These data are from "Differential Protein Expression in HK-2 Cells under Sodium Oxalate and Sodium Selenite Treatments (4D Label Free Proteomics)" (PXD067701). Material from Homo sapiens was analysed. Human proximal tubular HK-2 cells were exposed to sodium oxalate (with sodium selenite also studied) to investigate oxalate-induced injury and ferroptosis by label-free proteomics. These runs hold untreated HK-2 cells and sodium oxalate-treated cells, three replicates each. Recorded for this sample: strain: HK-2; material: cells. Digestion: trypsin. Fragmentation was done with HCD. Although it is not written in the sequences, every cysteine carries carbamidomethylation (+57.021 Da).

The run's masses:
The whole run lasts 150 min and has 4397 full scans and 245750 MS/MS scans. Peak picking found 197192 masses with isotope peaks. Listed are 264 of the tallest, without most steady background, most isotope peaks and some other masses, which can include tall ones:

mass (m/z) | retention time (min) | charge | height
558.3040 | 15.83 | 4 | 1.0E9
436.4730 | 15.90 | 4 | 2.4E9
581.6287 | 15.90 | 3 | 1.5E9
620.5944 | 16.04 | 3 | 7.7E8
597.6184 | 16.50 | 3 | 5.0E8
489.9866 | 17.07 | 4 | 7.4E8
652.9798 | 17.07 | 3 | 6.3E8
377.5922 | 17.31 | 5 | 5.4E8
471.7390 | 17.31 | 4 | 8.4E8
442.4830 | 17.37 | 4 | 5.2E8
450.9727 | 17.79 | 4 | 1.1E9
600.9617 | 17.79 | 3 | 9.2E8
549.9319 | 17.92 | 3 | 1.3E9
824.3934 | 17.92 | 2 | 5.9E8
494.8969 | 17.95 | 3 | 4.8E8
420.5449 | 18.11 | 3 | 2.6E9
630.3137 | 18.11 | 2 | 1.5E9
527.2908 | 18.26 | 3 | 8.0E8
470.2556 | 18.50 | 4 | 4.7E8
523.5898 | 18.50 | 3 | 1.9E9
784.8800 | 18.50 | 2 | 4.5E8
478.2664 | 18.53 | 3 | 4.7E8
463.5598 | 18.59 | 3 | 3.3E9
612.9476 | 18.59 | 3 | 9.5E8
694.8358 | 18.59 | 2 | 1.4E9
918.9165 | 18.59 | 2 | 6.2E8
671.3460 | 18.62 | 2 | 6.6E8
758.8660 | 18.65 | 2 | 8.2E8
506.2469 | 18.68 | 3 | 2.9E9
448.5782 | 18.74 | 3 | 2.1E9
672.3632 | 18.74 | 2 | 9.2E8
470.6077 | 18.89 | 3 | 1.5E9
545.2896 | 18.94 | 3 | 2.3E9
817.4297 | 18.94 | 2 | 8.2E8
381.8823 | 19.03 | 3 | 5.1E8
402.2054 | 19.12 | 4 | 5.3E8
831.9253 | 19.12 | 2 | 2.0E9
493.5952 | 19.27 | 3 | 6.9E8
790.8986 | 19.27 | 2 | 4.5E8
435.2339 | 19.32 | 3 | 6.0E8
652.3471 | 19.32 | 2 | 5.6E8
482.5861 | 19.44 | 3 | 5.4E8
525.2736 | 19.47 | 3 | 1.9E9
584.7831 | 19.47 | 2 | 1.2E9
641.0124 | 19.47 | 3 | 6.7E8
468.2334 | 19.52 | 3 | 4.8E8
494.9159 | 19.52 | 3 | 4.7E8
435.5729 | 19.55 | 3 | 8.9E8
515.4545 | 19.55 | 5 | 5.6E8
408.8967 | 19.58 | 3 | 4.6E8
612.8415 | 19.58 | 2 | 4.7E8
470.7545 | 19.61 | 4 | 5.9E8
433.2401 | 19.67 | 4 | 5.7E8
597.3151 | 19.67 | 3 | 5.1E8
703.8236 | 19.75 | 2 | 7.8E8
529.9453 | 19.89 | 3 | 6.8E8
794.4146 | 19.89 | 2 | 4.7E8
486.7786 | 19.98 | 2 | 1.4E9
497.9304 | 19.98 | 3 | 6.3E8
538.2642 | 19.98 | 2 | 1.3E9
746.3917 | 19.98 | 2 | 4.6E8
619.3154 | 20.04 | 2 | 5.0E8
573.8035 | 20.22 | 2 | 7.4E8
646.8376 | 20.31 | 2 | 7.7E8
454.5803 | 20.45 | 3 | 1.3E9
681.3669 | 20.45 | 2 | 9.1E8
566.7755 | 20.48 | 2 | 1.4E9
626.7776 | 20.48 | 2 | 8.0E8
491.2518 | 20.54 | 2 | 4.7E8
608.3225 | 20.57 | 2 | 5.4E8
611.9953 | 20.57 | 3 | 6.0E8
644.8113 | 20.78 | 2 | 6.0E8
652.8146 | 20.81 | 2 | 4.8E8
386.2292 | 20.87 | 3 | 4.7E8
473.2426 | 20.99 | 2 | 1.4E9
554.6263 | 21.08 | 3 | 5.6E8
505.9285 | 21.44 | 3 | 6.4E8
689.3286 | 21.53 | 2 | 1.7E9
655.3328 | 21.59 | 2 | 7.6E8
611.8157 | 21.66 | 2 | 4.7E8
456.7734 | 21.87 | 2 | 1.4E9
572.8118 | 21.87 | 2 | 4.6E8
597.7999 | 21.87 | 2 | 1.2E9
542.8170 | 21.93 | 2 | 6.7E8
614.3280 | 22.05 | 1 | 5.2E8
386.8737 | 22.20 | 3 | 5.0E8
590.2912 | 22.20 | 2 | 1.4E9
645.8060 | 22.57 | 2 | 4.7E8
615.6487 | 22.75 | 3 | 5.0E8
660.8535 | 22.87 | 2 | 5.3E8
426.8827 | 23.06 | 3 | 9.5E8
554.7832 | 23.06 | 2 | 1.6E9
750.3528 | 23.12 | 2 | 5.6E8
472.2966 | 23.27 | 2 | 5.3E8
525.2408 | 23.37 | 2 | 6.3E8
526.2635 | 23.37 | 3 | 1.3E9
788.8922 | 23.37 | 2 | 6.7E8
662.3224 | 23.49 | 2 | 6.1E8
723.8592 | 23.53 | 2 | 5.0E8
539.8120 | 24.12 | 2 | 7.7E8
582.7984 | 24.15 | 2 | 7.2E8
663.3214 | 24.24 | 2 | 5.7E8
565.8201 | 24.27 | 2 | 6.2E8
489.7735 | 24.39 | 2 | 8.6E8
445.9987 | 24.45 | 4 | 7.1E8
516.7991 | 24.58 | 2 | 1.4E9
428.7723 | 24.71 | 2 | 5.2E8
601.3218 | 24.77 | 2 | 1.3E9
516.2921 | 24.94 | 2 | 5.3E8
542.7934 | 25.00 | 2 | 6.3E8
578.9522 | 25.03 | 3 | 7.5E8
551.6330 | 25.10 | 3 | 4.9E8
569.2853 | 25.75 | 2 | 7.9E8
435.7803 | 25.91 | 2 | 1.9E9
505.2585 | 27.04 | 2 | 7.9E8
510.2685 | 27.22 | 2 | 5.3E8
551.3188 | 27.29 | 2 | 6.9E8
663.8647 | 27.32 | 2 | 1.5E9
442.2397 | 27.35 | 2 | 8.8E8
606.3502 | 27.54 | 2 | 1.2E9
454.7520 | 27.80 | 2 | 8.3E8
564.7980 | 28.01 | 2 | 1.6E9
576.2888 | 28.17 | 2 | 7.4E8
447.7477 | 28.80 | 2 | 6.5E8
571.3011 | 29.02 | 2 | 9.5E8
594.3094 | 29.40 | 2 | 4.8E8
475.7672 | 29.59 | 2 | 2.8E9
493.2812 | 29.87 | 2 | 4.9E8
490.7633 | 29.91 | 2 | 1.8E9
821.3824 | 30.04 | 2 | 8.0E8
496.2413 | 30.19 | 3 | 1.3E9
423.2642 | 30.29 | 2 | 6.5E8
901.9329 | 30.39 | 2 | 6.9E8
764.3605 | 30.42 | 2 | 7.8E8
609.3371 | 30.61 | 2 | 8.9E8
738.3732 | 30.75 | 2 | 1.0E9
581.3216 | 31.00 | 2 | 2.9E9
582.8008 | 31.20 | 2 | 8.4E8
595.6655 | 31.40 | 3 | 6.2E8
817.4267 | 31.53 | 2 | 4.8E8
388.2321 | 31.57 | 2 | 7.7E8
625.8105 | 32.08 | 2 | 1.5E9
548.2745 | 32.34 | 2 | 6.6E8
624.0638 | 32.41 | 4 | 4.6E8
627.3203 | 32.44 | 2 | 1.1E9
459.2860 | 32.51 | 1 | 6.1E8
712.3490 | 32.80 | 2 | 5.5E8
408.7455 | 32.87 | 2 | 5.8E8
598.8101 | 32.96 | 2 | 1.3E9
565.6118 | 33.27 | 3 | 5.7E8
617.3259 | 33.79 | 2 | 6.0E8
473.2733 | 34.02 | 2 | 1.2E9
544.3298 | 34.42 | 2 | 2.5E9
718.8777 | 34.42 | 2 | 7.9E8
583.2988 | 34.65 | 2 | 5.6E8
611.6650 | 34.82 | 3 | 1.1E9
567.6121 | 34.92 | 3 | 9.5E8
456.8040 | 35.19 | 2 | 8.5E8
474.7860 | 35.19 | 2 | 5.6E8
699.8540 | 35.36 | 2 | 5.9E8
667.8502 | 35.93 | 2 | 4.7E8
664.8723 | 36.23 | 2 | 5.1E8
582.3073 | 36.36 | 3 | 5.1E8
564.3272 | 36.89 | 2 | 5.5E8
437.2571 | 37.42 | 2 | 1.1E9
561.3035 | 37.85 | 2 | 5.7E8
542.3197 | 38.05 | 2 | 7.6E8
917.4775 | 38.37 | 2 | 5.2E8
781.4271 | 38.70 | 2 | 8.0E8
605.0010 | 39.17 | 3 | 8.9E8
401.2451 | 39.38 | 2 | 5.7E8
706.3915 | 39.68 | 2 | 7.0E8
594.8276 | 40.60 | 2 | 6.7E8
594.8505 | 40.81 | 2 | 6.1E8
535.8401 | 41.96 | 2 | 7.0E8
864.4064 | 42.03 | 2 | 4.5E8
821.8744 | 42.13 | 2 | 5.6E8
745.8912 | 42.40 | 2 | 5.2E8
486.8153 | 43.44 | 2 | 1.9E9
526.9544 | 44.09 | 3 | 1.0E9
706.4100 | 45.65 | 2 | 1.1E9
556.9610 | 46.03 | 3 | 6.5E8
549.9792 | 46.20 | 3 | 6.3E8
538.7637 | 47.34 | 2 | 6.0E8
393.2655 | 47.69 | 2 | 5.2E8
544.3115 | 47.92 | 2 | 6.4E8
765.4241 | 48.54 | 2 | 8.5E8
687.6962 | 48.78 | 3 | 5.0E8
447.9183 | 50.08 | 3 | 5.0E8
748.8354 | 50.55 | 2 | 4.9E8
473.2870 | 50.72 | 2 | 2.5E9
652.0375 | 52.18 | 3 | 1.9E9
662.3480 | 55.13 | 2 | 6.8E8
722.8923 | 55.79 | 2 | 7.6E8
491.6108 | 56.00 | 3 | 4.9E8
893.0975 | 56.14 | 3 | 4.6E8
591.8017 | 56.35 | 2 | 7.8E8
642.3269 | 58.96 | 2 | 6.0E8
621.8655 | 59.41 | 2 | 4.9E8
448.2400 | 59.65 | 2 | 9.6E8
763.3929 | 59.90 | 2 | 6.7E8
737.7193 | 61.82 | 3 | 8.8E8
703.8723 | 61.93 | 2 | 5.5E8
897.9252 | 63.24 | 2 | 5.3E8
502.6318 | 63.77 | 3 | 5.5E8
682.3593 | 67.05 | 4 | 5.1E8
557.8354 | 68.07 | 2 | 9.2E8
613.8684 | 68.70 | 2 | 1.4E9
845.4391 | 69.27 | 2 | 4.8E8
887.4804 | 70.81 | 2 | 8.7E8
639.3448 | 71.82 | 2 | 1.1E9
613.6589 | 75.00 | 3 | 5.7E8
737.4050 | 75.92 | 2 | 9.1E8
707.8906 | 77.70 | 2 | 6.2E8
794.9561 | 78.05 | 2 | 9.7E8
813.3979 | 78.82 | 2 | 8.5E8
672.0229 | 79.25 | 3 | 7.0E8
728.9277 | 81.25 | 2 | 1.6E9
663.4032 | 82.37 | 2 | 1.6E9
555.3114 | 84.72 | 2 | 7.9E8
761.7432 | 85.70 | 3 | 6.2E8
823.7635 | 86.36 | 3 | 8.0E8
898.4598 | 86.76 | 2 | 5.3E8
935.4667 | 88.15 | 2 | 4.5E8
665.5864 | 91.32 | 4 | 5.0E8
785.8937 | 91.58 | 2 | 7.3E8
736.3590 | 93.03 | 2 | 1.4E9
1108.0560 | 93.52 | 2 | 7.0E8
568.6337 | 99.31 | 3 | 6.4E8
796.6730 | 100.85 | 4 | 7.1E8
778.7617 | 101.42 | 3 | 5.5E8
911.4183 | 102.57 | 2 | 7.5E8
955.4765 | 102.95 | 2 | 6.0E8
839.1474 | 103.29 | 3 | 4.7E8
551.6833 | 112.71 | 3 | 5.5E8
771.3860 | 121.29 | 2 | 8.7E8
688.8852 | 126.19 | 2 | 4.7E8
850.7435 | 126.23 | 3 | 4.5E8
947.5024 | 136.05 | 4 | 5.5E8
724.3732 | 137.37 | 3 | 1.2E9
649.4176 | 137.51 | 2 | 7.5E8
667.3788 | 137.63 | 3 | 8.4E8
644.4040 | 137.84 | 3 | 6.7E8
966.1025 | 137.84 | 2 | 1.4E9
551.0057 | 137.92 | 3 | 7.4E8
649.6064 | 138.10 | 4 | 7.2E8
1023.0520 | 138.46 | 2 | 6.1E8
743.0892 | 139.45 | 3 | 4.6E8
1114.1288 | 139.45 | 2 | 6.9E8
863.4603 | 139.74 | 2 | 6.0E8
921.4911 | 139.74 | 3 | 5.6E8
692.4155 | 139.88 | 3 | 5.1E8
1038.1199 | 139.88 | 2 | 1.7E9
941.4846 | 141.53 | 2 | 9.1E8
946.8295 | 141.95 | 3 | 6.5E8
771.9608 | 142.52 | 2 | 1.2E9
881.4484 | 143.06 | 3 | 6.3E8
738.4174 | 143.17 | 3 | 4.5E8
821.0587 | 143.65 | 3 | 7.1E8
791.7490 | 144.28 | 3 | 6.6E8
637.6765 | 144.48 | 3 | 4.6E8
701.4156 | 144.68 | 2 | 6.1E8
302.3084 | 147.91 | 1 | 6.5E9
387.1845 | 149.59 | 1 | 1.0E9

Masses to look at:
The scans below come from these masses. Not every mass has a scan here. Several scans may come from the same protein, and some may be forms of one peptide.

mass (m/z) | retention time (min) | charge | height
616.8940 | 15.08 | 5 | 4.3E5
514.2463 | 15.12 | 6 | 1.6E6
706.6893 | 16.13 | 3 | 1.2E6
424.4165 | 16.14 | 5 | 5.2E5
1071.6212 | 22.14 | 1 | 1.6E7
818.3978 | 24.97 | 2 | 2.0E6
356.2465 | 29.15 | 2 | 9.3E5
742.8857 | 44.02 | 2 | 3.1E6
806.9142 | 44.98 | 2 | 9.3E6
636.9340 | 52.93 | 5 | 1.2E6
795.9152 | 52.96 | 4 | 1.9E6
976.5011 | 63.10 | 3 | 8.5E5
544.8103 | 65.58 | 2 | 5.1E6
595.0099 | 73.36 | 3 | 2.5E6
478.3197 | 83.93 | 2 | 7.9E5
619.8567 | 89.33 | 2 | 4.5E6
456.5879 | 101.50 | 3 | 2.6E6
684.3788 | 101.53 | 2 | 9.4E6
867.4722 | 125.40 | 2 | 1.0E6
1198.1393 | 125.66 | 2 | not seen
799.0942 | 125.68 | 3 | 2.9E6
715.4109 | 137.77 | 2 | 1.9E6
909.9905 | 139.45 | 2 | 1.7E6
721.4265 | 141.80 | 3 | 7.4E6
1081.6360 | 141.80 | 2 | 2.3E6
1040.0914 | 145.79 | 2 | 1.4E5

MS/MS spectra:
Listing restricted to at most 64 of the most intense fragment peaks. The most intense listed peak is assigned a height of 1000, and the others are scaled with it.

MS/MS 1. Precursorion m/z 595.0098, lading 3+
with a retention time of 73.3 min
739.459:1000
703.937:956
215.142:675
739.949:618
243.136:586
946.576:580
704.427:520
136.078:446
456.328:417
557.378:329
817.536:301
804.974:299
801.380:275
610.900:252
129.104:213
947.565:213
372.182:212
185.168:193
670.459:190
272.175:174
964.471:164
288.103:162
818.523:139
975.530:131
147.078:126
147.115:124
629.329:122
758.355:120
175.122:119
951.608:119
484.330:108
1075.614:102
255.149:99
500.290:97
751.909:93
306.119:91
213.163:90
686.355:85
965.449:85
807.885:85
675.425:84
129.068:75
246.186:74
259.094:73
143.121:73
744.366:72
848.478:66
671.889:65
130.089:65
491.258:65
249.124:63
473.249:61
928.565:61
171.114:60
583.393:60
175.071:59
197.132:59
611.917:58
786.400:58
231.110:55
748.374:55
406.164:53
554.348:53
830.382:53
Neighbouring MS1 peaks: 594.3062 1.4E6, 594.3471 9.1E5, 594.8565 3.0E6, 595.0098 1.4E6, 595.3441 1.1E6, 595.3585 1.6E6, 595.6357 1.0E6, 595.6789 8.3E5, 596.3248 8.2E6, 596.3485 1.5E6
Suggested sequence: SSMAGELRPASLVVLPR (almost certain, 99%)
Assignments:
y1 175.122
y2 272.175
y4 484.330
y5 583.393
y9 951.608
y10²⁺ 554.348
y11²⁺ 610.900
y12²⁺ 675.425
y13²⁺ 703.937
y14²⁺ 739.459
y15²⁺ 804.974
y16²⁺ 848.478
b2 175.071
b3 306.119
y2-NH3 255.149
b3-H2O 288.103
a2 147.078

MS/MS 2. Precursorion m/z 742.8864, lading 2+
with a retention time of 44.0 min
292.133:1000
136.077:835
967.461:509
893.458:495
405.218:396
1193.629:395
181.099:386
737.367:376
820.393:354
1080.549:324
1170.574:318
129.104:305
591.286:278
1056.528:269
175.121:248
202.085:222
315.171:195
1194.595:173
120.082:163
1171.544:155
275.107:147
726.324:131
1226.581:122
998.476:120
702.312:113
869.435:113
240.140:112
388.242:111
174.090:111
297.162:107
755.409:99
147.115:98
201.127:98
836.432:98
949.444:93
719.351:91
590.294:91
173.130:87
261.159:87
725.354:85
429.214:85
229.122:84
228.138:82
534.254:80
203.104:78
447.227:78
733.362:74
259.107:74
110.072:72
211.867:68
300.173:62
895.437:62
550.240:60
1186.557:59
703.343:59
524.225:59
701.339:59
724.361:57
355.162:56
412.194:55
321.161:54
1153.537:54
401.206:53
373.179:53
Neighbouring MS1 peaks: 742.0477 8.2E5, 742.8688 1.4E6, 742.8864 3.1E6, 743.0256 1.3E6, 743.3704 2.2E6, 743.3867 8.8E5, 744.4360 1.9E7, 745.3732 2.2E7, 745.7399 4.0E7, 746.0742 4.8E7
Suggested sequence: YQLLFTQGSGENK (almost certain, 99%)
Assignments:
y1 147.115
y2 261.159
y4 447.227
y5 534.254
y6 591.286
y7 719.351
y8 820.393
y9 967.461
y10 1080.549
y11 1193.629
b2 292.133
b3 405.218
y1-H2O 129.104
y3-NH3 373.179
y4-H2O 429.214
y7-H2O 701.339
y7-NH3 702.312
y9-H2O 949.444
b2-NH3 275.107
internal GSG 202.085
imm. F 120.082
imm. Y 136.077

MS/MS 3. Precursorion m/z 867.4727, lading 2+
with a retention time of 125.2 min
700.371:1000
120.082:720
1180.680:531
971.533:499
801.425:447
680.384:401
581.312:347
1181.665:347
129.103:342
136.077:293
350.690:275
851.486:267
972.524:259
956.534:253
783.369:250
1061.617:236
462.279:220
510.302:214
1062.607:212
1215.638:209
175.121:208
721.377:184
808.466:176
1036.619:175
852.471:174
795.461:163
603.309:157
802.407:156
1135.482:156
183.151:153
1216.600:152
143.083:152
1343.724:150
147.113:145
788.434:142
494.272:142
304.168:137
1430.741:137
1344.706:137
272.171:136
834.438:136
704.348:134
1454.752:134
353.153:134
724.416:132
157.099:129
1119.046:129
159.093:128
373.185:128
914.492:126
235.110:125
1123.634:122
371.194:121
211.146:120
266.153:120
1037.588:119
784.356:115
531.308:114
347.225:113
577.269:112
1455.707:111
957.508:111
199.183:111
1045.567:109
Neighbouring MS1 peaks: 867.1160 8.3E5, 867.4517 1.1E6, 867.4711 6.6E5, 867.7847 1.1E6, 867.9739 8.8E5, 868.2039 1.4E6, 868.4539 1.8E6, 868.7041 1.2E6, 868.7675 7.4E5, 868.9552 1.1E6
Suggested sequence: GVFSYGSGLAATLYSLK (almost certain, 99%)
Assignments:
y1 147.113
y3 347.225
y4 510.302
y6 724.416
y7 795.461
y10 1036.619
y11 1123.634
y12 1180.680
y13 1343.724
y14 1430.741
b2 157.099
b3 304.168
b4-H2O 373.185
a2 129.103
imm. F 120.082
imm. Y 136.077

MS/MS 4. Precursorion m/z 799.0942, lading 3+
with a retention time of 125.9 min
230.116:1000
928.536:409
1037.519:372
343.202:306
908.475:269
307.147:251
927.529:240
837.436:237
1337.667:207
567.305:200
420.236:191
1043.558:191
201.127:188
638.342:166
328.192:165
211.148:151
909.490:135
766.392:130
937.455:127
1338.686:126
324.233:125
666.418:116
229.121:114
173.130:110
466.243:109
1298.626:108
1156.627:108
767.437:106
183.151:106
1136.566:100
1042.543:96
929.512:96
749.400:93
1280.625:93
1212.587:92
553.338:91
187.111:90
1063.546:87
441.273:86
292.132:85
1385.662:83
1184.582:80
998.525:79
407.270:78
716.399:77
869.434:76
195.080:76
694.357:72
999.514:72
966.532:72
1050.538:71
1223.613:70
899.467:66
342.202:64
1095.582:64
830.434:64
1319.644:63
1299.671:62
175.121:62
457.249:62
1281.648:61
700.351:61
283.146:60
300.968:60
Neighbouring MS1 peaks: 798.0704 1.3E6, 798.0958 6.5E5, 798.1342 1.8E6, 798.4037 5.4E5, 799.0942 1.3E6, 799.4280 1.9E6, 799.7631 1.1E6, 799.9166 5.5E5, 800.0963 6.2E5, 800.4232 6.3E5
Suggested sequence: TQIPILTYQGGSVEAAQAFLCK (almost certain, 99%)
Assignments:
y2 307.147
y3 420.236
y4 567.305
y5 638.342
y6 766.392
y7 837.436
y8 908.475
y9 1037.519
y10 1136.566
y11 1223.613
y12 1280.625
y13 1337.667
b2 230.116
b3 343.202
b5 553.338
b6 666.418
y13-H2O 1319.644
internal IP-CO 183.151
internal SV 187.111
internal VE-CO 201.127
internal IP 211.148
internal VE 229.121
internal YQ 292.132
internal IPI 324.233

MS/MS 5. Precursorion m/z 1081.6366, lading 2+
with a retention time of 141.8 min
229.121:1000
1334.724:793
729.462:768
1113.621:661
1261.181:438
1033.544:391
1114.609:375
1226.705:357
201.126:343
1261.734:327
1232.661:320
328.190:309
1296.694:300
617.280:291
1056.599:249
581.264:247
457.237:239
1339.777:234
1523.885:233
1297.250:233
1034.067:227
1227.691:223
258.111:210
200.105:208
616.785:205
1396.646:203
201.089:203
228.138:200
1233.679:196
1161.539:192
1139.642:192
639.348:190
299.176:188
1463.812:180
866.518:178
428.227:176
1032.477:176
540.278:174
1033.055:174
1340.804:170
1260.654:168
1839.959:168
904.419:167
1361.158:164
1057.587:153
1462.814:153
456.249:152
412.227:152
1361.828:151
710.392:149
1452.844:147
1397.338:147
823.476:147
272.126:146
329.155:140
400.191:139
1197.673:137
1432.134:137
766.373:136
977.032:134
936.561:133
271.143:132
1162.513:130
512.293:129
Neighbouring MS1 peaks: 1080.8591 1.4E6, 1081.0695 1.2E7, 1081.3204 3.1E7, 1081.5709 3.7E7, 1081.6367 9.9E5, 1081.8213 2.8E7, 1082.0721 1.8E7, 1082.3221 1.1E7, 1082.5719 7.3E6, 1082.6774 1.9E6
Suggested sequence: PTGGVGAVALLIGPNAPLIFER (highly likely, 90%)
Assignments:
y9 1056.599
y10 1113.621
y11 1226.705
y12 1339.777
y13 1452.844
y14 1523.885
b5 412.227
b7 540.278
b8 639.348
b9 710.392
b10 823.476
b11 936.561
a3 228.138

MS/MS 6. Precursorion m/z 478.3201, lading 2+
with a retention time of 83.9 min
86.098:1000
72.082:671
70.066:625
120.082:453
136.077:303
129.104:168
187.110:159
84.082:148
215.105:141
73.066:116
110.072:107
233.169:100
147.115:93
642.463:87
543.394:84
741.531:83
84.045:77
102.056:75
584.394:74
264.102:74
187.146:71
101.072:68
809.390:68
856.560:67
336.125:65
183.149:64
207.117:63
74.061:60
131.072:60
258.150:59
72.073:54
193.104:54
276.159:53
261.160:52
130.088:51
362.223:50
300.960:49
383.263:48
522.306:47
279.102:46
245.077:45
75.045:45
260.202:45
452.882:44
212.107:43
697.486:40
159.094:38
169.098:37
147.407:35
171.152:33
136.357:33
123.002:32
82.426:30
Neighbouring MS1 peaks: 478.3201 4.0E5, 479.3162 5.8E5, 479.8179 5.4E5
Suggested sequence: VDVVAVILK (highly likely, 90%)
Assignments:
y1 147.115
y2 260.202
y5 543.394
y6 642.463
y7 741.531
y8 856.560
b2 215.105
y1-H2O 129.104
y1-NH3 130.088
a2 187.110
imm. V 72.082
imm. K-NH3 84.082
imm. L/I 86.098

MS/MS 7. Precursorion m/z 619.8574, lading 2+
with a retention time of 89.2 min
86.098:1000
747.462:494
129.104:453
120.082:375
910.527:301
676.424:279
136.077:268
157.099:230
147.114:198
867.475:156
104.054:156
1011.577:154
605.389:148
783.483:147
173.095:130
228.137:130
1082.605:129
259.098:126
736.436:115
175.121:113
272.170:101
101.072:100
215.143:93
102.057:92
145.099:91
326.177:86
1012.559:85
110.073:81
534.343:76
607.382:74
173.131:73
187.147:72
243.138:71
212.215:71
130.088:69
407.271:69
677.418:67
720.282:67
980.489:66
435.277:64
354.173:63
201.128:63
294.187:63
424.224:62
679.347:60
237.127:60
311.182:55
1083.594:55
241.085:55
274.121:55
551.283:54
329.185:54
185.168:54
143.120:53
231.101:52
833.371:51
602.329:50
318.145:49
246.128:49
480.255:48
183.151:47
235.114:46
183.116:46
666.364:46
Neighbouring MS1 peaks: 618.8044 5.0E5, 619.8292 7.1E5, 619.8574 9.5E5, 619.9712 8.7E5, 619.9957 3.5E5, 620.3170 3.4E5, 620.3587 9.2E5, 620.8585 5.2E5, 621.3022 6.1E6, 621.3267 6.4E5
Suggested sequence: GVATYAAAVLFR (almost certain, 99%)
Assignments:
y1 175.121
y3 435.277
y4 534.343
y5 605.389
y6 676.424
y7 747.462
y8 910.527
y9 1011.577
y10 1082.605
b2 157.099
b3 228.137
b4 329.185
a2 129.104
internal AT-CO 145.099
internal AT 173.095
imm. L/I 86.098
imm. F 120.082
imm. Y 136.077

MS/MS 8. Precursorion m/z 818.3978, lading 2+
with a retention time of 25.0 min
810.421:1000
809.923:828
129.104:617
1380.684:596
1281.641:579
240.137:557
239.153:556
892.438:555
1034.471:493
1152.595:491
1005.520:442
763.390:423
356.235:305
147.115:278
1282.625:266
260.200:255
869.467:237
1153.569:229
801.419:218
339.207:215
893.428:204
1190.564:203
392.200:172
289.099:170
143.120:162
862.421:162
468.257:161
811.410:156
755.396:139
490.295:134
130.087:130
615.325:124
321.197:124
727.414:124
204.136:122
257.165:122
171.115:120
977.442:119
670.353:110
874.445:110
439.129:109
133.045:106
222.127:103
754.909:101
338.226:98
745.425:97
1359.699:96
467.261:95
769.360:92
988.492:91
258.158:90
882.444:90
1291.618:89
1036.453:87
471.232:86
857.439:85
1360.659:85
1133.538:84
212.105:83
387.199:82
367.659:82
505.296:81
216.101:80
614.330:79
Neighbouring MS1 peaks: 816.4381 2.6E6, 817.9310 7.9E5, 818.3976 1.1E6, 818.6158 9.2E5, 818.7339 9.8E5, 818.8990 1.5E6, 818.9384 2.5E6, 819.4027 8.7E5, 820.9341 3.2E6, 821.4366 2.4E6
Suggested sequence: GISSTGVGDGGNELGMGK (almost certain, 99%)
Assignments:
y1 147.115
y2 204.136
y4 392.200
y9 862.421
y10 977.442
y11 1034.471
y12 1133.538
y13 1190.564
y14 1291.618
b2 171.115
y1-H2O 129.104
y1-NH3 130.087
b3-H2O 240.137
a2 143.120

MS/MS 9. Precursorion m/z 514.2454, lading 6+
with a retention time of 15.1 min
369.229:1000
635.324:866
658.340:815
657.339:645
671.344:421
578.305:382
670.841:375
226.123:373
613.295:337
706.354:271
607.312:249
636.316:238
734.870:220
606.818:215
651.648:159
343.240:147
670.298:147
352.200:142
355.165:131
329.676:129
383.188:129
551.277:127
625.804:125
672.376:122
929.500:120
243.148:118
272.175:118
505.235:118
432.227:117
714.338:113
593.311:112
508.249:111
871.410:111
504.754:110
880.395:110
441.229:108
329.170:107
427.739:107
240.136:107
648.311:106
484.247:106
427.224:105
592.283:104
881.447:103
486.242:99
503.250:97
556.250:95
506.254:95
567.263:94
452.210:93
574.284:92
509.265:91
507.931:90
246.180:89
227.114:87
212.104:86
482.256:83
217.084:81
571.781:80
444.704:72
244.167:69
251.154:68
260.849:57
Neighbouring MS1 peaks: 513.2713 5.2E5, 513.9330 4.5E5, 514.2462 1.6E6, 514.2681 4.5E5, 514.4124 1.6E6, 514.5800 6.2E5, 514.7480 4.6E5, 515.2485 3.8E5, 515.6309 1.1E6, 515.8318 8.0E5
Suggested sequence: TLHTEDTDHQHTASHGEEEALKEDPPR (about even, 60%)
Assignments:
y2 272.175
y3 369.229
y4 484.247
y5 613.295
y7²⁺ 427.739
b3 352.200
y11-NH3²⁺ 648.311

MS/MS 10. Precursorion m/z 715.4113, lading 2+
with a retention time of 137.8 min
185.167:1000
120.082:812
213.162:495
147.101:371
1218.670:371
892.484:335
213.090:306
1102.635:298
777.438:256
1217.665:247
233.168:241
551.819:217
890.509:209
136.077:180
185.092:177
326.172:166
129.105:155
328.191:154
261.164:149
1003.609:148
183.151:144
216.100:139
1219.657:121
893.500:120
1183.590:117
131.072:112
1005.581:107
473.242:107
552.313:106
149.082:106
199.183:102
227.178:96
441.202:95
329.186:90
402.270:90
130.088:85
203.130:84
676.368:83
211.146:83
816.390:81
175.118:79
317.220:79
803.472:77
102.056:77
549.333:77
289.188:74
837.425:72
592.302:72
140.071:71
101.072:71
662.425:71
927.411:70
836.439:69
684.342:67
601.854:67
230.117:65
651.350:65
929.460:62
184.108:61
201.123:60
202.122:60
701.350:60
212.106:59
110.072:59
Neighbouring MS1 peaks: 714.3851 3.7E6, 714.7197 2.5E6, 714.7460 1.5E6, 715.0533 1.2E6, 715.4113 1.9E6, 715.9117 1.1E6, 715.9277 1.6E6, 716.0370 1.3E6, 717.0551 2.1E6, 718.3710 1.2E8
Suggested sequence: LVDPIDDLFLAAK (almost certain, 99%)
Assignments:
y3 289.188
y4 402.270
y5 549.333
y6 662.425
y7 777.438
y8 892.484
y9 1005.581
y10 1102.635
y10²⁺ 551.819
y11 1217.665
b2 213.162
b3 328.191
y1-NH3 130.088
y2-NH3 201.123
a2 185.167
internal PI-CO 183.151
internal DP-CO 185.092
internal PI 211.146
internal DP 213.090
internal LF-CO 233.168
internal LF 261.164
internal DPI 326.172
internal DPID 441.202
imm. F 120.082

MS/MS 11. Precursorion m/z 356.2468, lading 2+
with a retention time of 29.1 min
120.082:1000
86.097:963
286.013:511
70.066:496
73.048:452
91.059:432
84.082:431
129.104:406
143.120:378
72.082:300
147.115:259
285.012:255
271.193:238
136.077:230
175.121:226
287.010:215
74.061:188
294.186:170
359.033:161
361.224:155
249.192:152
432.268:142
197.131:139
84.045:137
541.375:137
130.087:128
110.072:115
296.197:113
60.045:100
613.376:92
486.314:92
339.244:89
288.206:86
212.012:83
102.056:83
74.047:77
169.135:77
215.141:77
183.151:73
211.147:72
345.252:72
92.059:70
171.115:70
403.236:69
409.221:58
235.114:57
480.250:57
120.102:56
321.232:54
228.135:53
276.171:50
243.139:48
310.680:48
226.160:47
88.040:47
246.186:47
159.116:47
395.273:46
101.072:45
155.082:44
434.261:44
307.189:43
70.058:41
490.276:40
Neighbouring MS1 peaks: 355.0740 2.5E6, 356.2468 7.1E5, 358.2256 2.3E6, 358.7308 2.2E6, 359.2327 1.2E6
Suggested sequence: unknown

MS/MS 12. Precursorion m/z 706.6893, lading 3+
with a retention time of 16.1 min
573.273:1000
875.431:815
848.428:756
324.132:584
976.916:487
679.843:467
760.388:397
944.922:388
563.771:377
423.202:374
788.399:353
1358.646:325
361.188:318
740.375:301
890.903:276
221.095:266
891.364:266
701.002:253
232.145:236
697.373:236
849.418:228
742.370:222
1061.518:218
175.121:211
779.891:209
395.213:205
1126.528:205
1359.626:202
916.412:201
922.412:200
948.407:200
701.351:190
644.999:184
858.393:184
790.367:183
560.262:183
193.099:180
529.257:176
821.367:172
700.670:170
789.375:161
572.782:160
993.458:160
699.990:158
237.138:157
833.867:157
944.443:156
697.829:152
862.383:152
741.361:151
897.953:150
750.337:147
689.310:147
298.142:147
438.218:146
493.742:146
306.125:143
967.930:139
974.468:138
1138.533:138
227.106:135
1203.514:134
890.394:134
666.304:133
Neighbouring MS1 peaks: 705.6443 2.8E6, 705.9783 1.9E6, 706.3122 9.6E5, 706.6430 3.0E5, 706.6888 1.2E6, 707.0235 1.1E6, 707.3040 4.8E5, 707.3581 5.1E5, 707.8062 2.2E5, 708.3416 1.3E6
Suggested sequence: GEHVHSLPEASVSSKPDEGR (almost certain, 99%)
Assignments:
y1 175.121
y2 232.145
y3 361.188
y5 573.273
y6 701.351
y7 788.399
y8 875.431
y8²⁺ 438.218
y10 1061.518
y13 1358.646
y13²⁺ 679.843
y15²⁺ 779.891
y16²⁺ 848.428
y17²⁺ 897.953
b3 324.132
b4 423.202
b5 560.262
b7 760.388
b9²⁺ 493.742
b10²⁺ 529.257
b11²⁺ 572.782
y8-NH3 858.393
b3-H2O 306.125
b7-H2O 742.370
b11-H2O 1126.528
b11-H2O²⁺ 563.771
p-H2O³⁺ 700.670
p-NH3³⁺ 701.002
internal PE 227.106
internal HV 237.138
internal PEA 298.142

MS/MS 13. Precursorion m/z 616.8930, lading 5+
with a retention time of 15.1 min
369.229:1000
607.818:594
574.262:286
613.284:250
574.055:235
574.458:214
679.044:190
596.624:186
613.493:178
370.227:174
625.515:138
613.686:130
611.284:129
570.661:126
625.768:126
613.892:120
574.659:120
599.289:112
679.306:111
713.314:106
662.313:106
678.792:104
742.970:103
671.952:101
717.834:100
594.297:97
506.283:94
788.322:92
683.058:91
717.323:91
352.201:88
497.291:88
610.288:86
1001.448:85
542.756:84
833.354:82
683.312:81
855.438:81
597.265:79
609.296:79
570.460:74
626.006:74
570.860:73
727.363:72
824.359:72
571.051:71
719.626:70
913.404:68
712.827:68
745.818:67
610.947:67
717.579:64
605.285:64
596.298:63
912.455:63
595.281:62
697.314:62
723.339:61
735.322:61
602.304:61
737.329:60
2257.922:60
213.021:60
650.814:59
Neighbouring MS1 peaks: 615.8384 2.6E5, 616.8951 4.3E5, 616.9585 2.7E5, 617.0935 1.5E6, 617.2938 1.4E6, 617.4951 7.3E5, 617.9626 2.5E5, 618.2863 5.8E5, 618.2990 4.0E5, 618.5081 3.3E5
Suggested sequence: TLHTEDTDHQHTASHGEEEALKEDPPR (about even, 60%)
Assignments:
y3 369.229
y5 613.284
y19³⁺ 723.339
y25⁵⁺ 574.055
b3 352.201
b6 697.314
b8 913.404
b20³⁺ 742.970
y5-H2O 595.281
b6-H2O 679.306
b13-H2O²⁺ 735.322

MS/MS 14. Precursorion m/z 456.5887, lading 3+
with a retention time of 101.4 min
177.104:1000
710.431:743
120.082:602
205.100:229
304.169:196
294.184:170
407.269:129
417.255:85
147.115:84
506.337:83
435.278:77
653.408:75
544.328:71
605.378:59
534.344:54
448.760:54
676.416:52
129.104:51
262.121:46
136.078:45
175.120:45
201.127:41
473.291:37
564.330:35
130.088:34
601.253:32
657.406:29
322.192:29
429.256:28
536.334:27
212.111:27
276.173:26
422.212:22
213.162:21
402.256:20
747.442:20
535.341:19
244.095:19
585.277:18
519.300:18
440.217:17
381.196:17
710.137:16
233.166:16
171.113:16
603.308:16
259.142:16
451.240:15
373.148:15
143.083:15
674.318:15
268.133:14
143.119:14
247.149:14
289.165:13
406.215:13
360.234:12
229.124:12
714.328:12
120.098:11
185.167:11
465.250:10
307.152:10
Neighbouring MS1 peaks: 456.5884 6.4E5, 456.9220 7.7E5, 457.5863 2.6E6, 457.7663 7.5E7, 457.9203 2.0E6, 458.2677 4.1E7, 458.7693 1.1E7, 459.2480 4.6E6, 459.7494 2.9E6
Against scan 7, the neutral mass is about 129.04 Da heavier. Recurring here: scan 7's y1, y3, y4, y5 and y6.
Suggested sequence: EGVATYAAAVLFR (highly likely, 90%)
Assignments:
y1 175.120
y2 322.192
y3 435.278
y4 534.344
y5 605.378
y6 676.416
y7 747.442
b3-H2O 268.133
b5-H2O 440.217
b7-H2O 674.318
internal VLF 360.234
imm. F 120.082
imm. Y 136.078

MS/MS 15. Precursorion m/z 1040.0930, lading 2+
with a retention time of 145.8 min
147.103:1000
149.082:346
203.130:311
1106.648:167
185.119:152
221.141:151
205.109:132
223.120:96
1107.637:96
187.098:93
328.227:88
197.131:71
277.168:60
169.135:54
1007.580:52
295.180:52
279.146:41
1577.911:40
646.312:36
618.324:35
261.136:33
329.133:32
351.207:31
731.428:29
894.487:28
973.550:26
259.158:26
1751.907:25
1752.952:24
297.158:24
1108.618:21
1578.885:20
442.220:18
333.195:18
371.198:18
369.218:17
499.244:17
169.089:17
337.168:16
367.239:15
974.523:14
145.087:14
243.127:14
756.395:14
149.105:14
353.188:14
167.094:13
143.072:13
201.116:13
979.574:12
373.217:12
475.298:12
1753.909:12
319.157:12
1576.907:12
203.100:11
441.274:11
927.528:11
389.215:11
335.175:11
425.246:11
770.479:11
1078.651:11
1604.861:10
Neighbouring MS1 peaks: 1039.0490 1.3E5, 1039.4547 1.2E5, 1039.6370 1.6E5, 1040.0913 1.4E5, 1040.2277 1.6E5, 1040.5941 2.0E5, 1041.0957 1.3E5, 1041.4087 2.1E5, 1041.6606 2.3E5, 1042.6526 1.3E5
Suggested sequence: HAQPALLYLVPACIGFPVL (highly likely, 90%)
Assignments:
y3 328.227
y4 475.298
b3 337.168
b6 618.324
b7 731.428
b8 894.487
b9 1007.580
b10 1106.648
b15 1604.861
b16 1751.907
b18²⁺ 974.523
b3-H2O 319.157
a10 1078.651

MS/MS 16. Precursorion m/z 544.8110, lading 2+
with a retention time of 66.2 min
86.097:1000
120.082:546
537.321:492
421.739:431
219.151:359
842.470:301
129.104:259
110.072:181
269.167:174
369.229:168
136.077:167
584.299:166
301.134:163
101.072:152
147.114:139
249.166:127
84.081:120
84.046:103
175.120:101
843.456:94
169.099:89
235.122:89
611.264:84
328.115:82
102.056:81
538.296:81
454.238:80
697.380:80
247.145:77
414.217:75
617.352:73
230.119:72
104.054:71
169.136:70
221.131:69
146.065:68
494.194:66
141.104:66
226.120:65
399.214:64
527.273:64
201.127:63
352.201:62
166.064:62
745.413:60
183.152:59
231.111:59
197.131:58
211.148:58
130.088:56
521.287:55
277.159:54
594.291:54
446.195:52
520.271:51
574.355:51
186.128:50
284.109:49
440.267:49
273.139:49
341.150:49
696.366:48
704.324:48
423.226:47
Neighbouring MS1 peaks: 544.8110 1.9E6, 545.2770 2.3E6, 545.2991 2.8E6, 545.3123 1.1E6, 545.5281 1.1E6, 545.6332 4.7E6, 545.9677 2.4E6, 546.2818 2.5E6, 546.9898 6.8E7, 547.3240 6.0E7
Suggested sequence: VFPQDLLEK (highly likely, 95%)
Assignments:
y1 147.114
y5 617.352
y6 745.413
y7 842.470
y7²⁺ 421.739
b2 247.145
y1-H2O 129.104
y1-NH3 130.088
a2 219.151
internal PQD 341.150
internal PQDLLE 696.366
imm. E-H2O 84.046
imm. K-NH3 84.081
imm. L/I 86.097
imm. Q 101.072
imm. E 102.056
imm. F 120.082

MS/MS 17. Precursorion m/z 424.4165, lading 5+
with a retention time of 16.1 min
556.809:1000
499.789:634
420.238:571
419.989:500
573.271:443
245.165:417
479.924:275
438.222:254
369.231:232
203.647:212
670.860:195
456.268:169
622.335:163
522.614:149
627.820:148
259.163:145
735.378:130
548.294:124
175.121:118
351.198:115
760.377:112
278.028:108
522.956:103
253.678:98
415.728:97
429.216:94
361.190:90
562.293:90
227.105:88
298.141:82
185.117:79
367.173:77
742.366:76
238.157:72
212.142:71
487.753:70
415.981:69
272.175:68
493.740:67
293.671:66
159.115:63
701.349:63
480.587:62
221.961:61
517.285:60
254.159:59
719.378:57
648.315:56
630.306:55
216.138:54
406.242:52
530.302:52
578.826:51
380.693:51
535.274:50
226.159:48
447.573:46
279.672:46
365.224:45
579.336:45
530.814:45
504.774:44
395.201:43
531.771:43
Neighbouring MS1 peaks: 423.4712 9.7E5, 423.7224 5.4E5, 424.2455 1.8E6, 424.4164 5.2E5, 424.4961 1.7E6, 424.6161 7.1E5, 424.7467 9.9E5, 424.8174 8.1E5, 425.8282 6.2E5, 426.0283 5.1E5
The same neutral mass as scan 12, in a different charge state and at about the same time. Recurring here: that scan's b7, b9²⁺, y1, y3, y5, y6 and y8²⁺.
Suggested sequence: GEHVHSLPEASVSSKPDEGR (highly likely, 90%)
Assignments:
y1 175.121
y3 361.190
y5 573.271
y6 701.349
y8²⁺ 438.222
y9²⁺ 487.753
b7 760.377
b7²⁺ 380.693
b8²⁺ 429.216
b9²⁺ 493.740
b7-H2O 742.366

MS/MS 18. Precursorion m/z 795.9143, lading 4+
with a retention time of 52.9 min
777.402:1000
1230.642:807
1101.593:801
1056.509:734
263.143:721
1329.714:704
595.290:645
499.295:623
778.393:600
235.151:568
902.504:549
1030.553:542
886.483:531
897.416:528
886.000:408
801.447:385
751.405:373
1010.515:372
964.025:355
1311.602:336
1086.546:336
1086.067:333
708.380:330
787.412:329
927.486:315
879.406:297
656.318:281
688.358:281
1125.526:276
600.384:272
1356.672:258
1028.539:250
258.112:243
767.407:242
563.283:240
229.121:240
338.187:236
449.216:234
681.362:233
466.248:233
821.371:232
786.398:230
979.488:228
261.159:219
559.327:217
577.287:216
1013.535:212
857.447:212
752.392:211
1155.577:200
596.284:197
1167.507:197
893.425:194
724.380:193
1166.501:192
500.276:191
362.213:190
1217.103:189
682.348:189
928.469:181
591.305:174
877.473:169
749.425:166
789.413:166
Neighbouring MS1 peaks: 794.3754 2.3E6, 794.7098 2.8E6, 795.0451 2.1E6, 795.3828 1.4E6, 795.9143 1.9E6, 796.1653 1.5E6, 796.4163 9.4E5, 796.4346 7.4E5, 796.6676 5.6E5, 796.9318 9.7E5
Suggested sequence: RPTPNDDTLDEGVGLVHSNIATEHIPSPAK (highly likely, 90%)
Assignments:
y5 499.295
y7 749.425
y14²⁺ 751.405
y17²⁺ 886.000
y19²⁺ 964.025
y20²⁺ 1028.539
y21²⁺ 1086.067
y21³⁺ 724.380
b8 897.416
b8²⁺ 449.216
b9 1010.515
b10 1125.526
b12 1311.602
y17-NH3²⁺ 877.473
y26-NH3²⁺ 1356.672
b3-NH3 338.187
b8-H2O 879.406

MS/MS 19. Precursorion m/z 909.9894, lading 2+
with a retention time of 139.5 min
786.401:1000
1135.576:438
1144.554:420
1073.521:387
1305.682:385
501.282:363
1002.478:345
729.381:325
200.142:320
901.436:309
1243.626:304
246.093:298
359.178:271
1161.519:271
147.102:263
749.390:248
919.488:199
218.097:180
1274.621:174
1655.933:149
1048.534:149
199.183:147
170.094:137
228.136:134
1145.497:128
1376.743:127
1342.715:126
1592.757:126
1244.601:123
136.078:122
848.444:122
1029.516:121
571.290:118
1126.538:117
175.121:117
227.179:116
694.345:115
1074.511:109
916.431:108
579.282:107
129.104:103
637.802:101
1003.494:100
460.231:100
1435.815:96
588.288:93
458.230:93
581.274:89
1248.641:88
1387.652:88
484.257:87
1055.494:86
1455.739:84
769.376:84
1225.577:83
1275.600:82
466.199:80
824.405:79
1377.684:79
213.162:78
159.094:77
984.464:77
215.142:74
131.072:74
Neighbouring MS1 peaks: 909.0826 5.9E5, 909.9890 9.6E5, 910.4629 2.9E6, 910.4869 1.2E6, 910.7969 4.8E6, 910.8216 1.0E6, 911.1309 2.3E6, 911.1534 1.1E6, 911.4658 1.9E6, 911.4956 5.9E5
Suggested sequence: IIDTAGLSEAVGLLMCR (almost certain, 99%)
Assignments:
y1 175.121
y3 466.199
y4 579.282
y6 749.390
y7 848.444
y8 919.488
y9 1048.534
y10 1135.576
y11 1248.641
y12 1305.682
y13 1376.743
y15 1592.757
b2 227.179
a2 199.183
internal AVG 228.136

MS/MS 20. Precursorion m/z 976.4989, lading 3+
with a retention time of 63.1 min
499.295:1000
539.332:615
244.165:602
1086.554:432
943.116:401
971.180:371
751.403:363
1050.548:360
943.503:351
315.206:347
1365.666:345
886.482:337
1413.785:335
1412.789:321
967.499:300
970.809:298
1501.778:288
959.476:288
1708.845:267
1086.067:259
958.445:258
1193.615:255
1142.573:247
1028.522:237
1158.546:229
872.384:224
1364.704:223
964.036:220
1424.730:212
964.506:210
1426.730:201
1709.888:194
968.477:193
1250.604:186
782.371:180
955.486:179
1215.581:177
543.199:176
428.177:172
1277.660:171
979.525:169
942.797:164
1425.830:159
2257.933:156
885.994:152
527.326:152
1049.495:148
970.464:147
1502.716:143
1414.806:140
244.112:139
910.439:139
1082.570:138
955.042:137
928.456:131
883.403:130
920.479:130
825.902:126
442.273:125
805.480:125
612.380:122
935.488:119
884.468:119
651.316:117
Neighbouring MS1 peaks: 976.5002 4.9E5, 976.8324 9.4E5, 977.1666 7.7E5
Against scan 18, the neutral mass is about 253.15 Da lighter. Shared peaks include that scan's y5, y14²⁺, y17²⁺, y19²⁺ and y21²⁺.
Suggested sequence: TPNDDTLDEGVGLVHSNIATEHIPSPAK (highly likely, 90%)
Assignments:
y3 315.206
y5 499.295
y6 612.380
y9 979.525
y10 1050.548
y12 1277.660
y13 1364.704
y14 1501.778
y14²⁺ 751.403
y17²⁺ 885.994
y19²⁺ 964.036
y21²⁺ 1086.067
b4 428.177
b5 543.199
b15²⁺ 782.371
b22²⁺ 1158.546
p-H2O³⁺ 970.464
p-NH3³⁺ 970.809

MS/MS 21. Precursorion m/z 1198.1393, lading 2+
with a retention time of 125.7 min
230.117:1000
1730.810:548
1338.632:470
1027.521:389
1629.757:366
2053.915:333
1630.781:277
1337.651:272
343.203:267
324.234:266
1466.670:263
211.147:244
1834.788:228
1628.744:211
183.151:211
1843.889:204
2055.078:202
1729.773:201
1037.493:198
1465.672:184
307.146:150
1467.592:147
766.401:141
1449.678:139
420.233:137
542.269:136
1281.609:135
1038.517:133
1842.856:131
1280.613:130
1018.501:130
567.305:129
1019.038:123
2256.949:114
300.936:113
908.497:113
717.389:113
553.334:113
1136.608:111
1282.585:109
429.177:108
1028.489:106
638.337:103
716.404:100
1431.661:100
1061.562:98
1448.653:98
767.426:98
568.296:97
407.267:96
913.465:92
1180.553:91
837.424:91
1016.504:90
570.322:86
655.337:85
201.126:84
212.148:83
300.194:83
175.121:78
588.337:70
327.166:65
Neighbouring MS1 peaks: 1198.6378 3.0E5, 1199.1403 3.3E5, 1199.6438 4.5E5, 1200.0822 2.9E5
The same neutral mass as scan 4, in a different charge state and at about the same time. The peaks in common include scan 4's y2, y3, y4, y5, y6, y7, y12 and y13.
Suggested sequence: TQIPILTYQGGSVEAAQAFLCK (almost certain, 99%)
Assignments:
y2 307.146
y3 420.233
y4 567.305
y5 638.337
y6 766.401
y7 837.424
y9 1037.493
y12 1280.613
y13 1337.651
y15 1628.744
b2 230.117
b3 343.203
b5 553.334
y17-NH3²⁺ 913.465
y19-NH3²⁺ 1018.501
internal PILTYQ 716.404
y12 iso1 1281.609
y15 iso1 1629.757

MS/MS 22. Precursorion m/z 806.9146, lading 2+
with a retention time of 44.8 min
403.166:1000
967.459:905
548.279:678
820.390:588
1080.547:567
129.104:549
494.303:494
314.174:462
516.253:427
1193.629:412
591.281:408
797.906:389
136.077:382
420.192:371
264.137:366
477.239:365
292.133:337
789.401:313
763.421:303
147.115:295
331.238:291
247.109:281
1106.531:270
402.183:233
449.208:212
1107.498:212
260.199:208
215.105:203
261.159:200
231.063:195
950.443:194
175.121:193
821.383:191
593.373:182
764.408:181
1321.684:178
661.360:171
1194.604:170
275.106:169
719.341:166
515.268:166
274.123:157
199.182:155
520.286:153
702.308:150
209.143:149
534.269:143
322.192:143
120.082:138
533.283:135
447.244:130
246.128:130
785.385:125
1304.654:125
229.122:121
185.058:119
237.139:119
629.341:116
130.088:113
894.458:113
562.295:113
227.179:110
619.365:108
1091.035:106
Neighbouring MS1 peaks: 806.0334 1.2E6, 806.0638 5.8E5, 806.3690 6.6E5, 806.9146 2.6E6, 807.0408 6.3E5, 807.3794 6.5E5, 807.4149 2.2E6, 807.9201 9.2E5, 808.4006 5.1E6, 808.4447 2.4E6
Against scan 2, the neutral mass is about 128.06 Da heavier. Shared peaks include that scan's y1, y2, y6, y7, y8, y9, y10 and y11. Moved by the same mass: scan 2's b2 to 420.192 (b3 here), b3 to 533.283 (b4 here).
Suggested sequence: QYQLLFTQGSGENK (almost certain, 98%)
Assignments:
y1 147.115
y2 261.159
y6 591.281
y7 719.341
y8 820.390
y9 967.459
y10 1080.547
y11 1193.629
y12 1321.684
b2 292.133
b3 420.192
b4 533.283
y1-H2O 129.104
y1-NH3 130.088
y7-NH3 702.308
y12-NH3 1304.654
b2-H2O 274.123
b2-NH3 275.106
b3-H2O 402.183
b3-NH3 403.166
b4-H2O 515.268
b4-NH3 516.253
b5-NH3 629.341
a2 264.137
p-H2O²⁺ 797.906
internal LL-CO 199.182
internal LL 227.179
imm. F 120.082
imm. Y 136.077

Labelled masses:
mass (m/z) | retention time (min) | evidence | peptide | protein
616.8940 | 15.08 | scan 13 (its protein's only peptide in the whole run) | TLHTEDTDHQHTASHGEEEALKEDPPR (uncertain) | WDR59, if the peptide is right (rests on one peptide)
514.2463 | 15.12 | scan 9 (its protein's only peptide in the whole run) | TLHTEDTDHQHTASHGEEEALKEDPPR (uncertain) | WDR59, if the peptide is right (rests on one peptide)
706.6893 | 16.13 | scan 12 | GEHVHSLPEASVSSKPDEGR | OTUD4
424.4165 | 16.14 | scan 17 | GEHVHSLPEASVSSKPDEGR | OTUD4
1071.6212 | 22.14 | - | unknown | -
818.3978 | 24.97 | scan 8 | GISSTGVGDGGNELGMGK | DGLUCY
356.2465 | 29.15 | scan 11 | unknown | -
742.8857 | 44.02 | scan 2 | YQLLFTQGSGENK | HM13
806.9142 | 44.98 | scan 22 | QYQLLFTQGSGENK | HM13
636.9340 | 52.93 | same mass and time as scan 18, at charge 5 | RPTPNDDTLDEGVGLVHSNIATEHIPSPAK | HMGCS1
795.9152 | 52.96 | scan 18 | RPTPNDDTLDEGVGLVHSNIATEHIPSPAK | HMGCS1
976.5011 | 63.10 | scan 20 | TPNDDTLDEGVGLVHSNIATEHIPSPAK | HMGCS1
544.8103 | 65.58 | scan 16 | VFPQDLLEK | HM13
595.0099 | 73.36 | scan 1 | SSMAGELRPASLVVLPR | DGLUCY
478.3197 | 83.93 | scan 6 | VDVVAVILK | TBCD
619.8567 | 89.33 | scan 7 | GVATYAAAVLFR | CTNNB1
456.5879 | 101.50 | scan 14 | EGVATYAAAVLFR | CTNNB1
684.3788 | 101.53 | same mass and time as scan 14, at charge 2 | EGVATYAAAVLFR | CTNNB1
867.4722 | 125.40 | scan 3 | GVFSYGSGLAATLYSLK | HMGCS1
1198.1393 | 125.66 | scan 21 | TQIPILTYQGGSVEAAQAFLCK | DGLUCY
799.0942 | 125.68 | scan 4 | TQIPILTYQGGSVEAAQAFLCK | DGLUCY
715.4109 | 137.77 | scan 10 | LVDPIDDLFLAAK | DGLUCY
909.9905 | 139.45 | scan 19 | IIDTAGLSEAVGLLMCR | TRIM32
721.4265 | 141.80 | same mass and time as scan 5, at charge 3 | PTGGVGAVALLIGPNAPLIFER | HMGCS1
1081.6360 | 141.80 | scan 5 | PTGGVGAVALLIGPNAPLIFER | HMGCS1
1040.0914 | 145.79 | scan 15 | HAQPALLYLVPACIGFPVL | HM13

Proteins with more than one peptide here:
- Scans 1, 4, 8, 10 and 21: 4 peptides of D-glutamate cyclase, mitochondrial (DGLUCY, Q7Z3D6). These scans cover residues 30-46, 398-419, 456-468 and 472-489 of its 616 residues.
- Scans 2, 15, 16 and 22: 4 peptides of Signal peptide peptidase (HM13, Q8TCT9). These scans cover residues 137-150, 243-251 and 314-332 of its 377 residues.
- Scans 3, 5, 18 and 20: 4 peptides of Hydroxymethylglutaryl-CoA synthase, cytoplasmic (HMGCS1, Q01581). These scans cover residues 170-191, 371-387 and 469-498 of its 520 residues.
- Scans 7 and 14: 2 peptides of Catenin beta-1 (CTNNB1, P35222). These scans cover residues 649-661 of its 781 residues.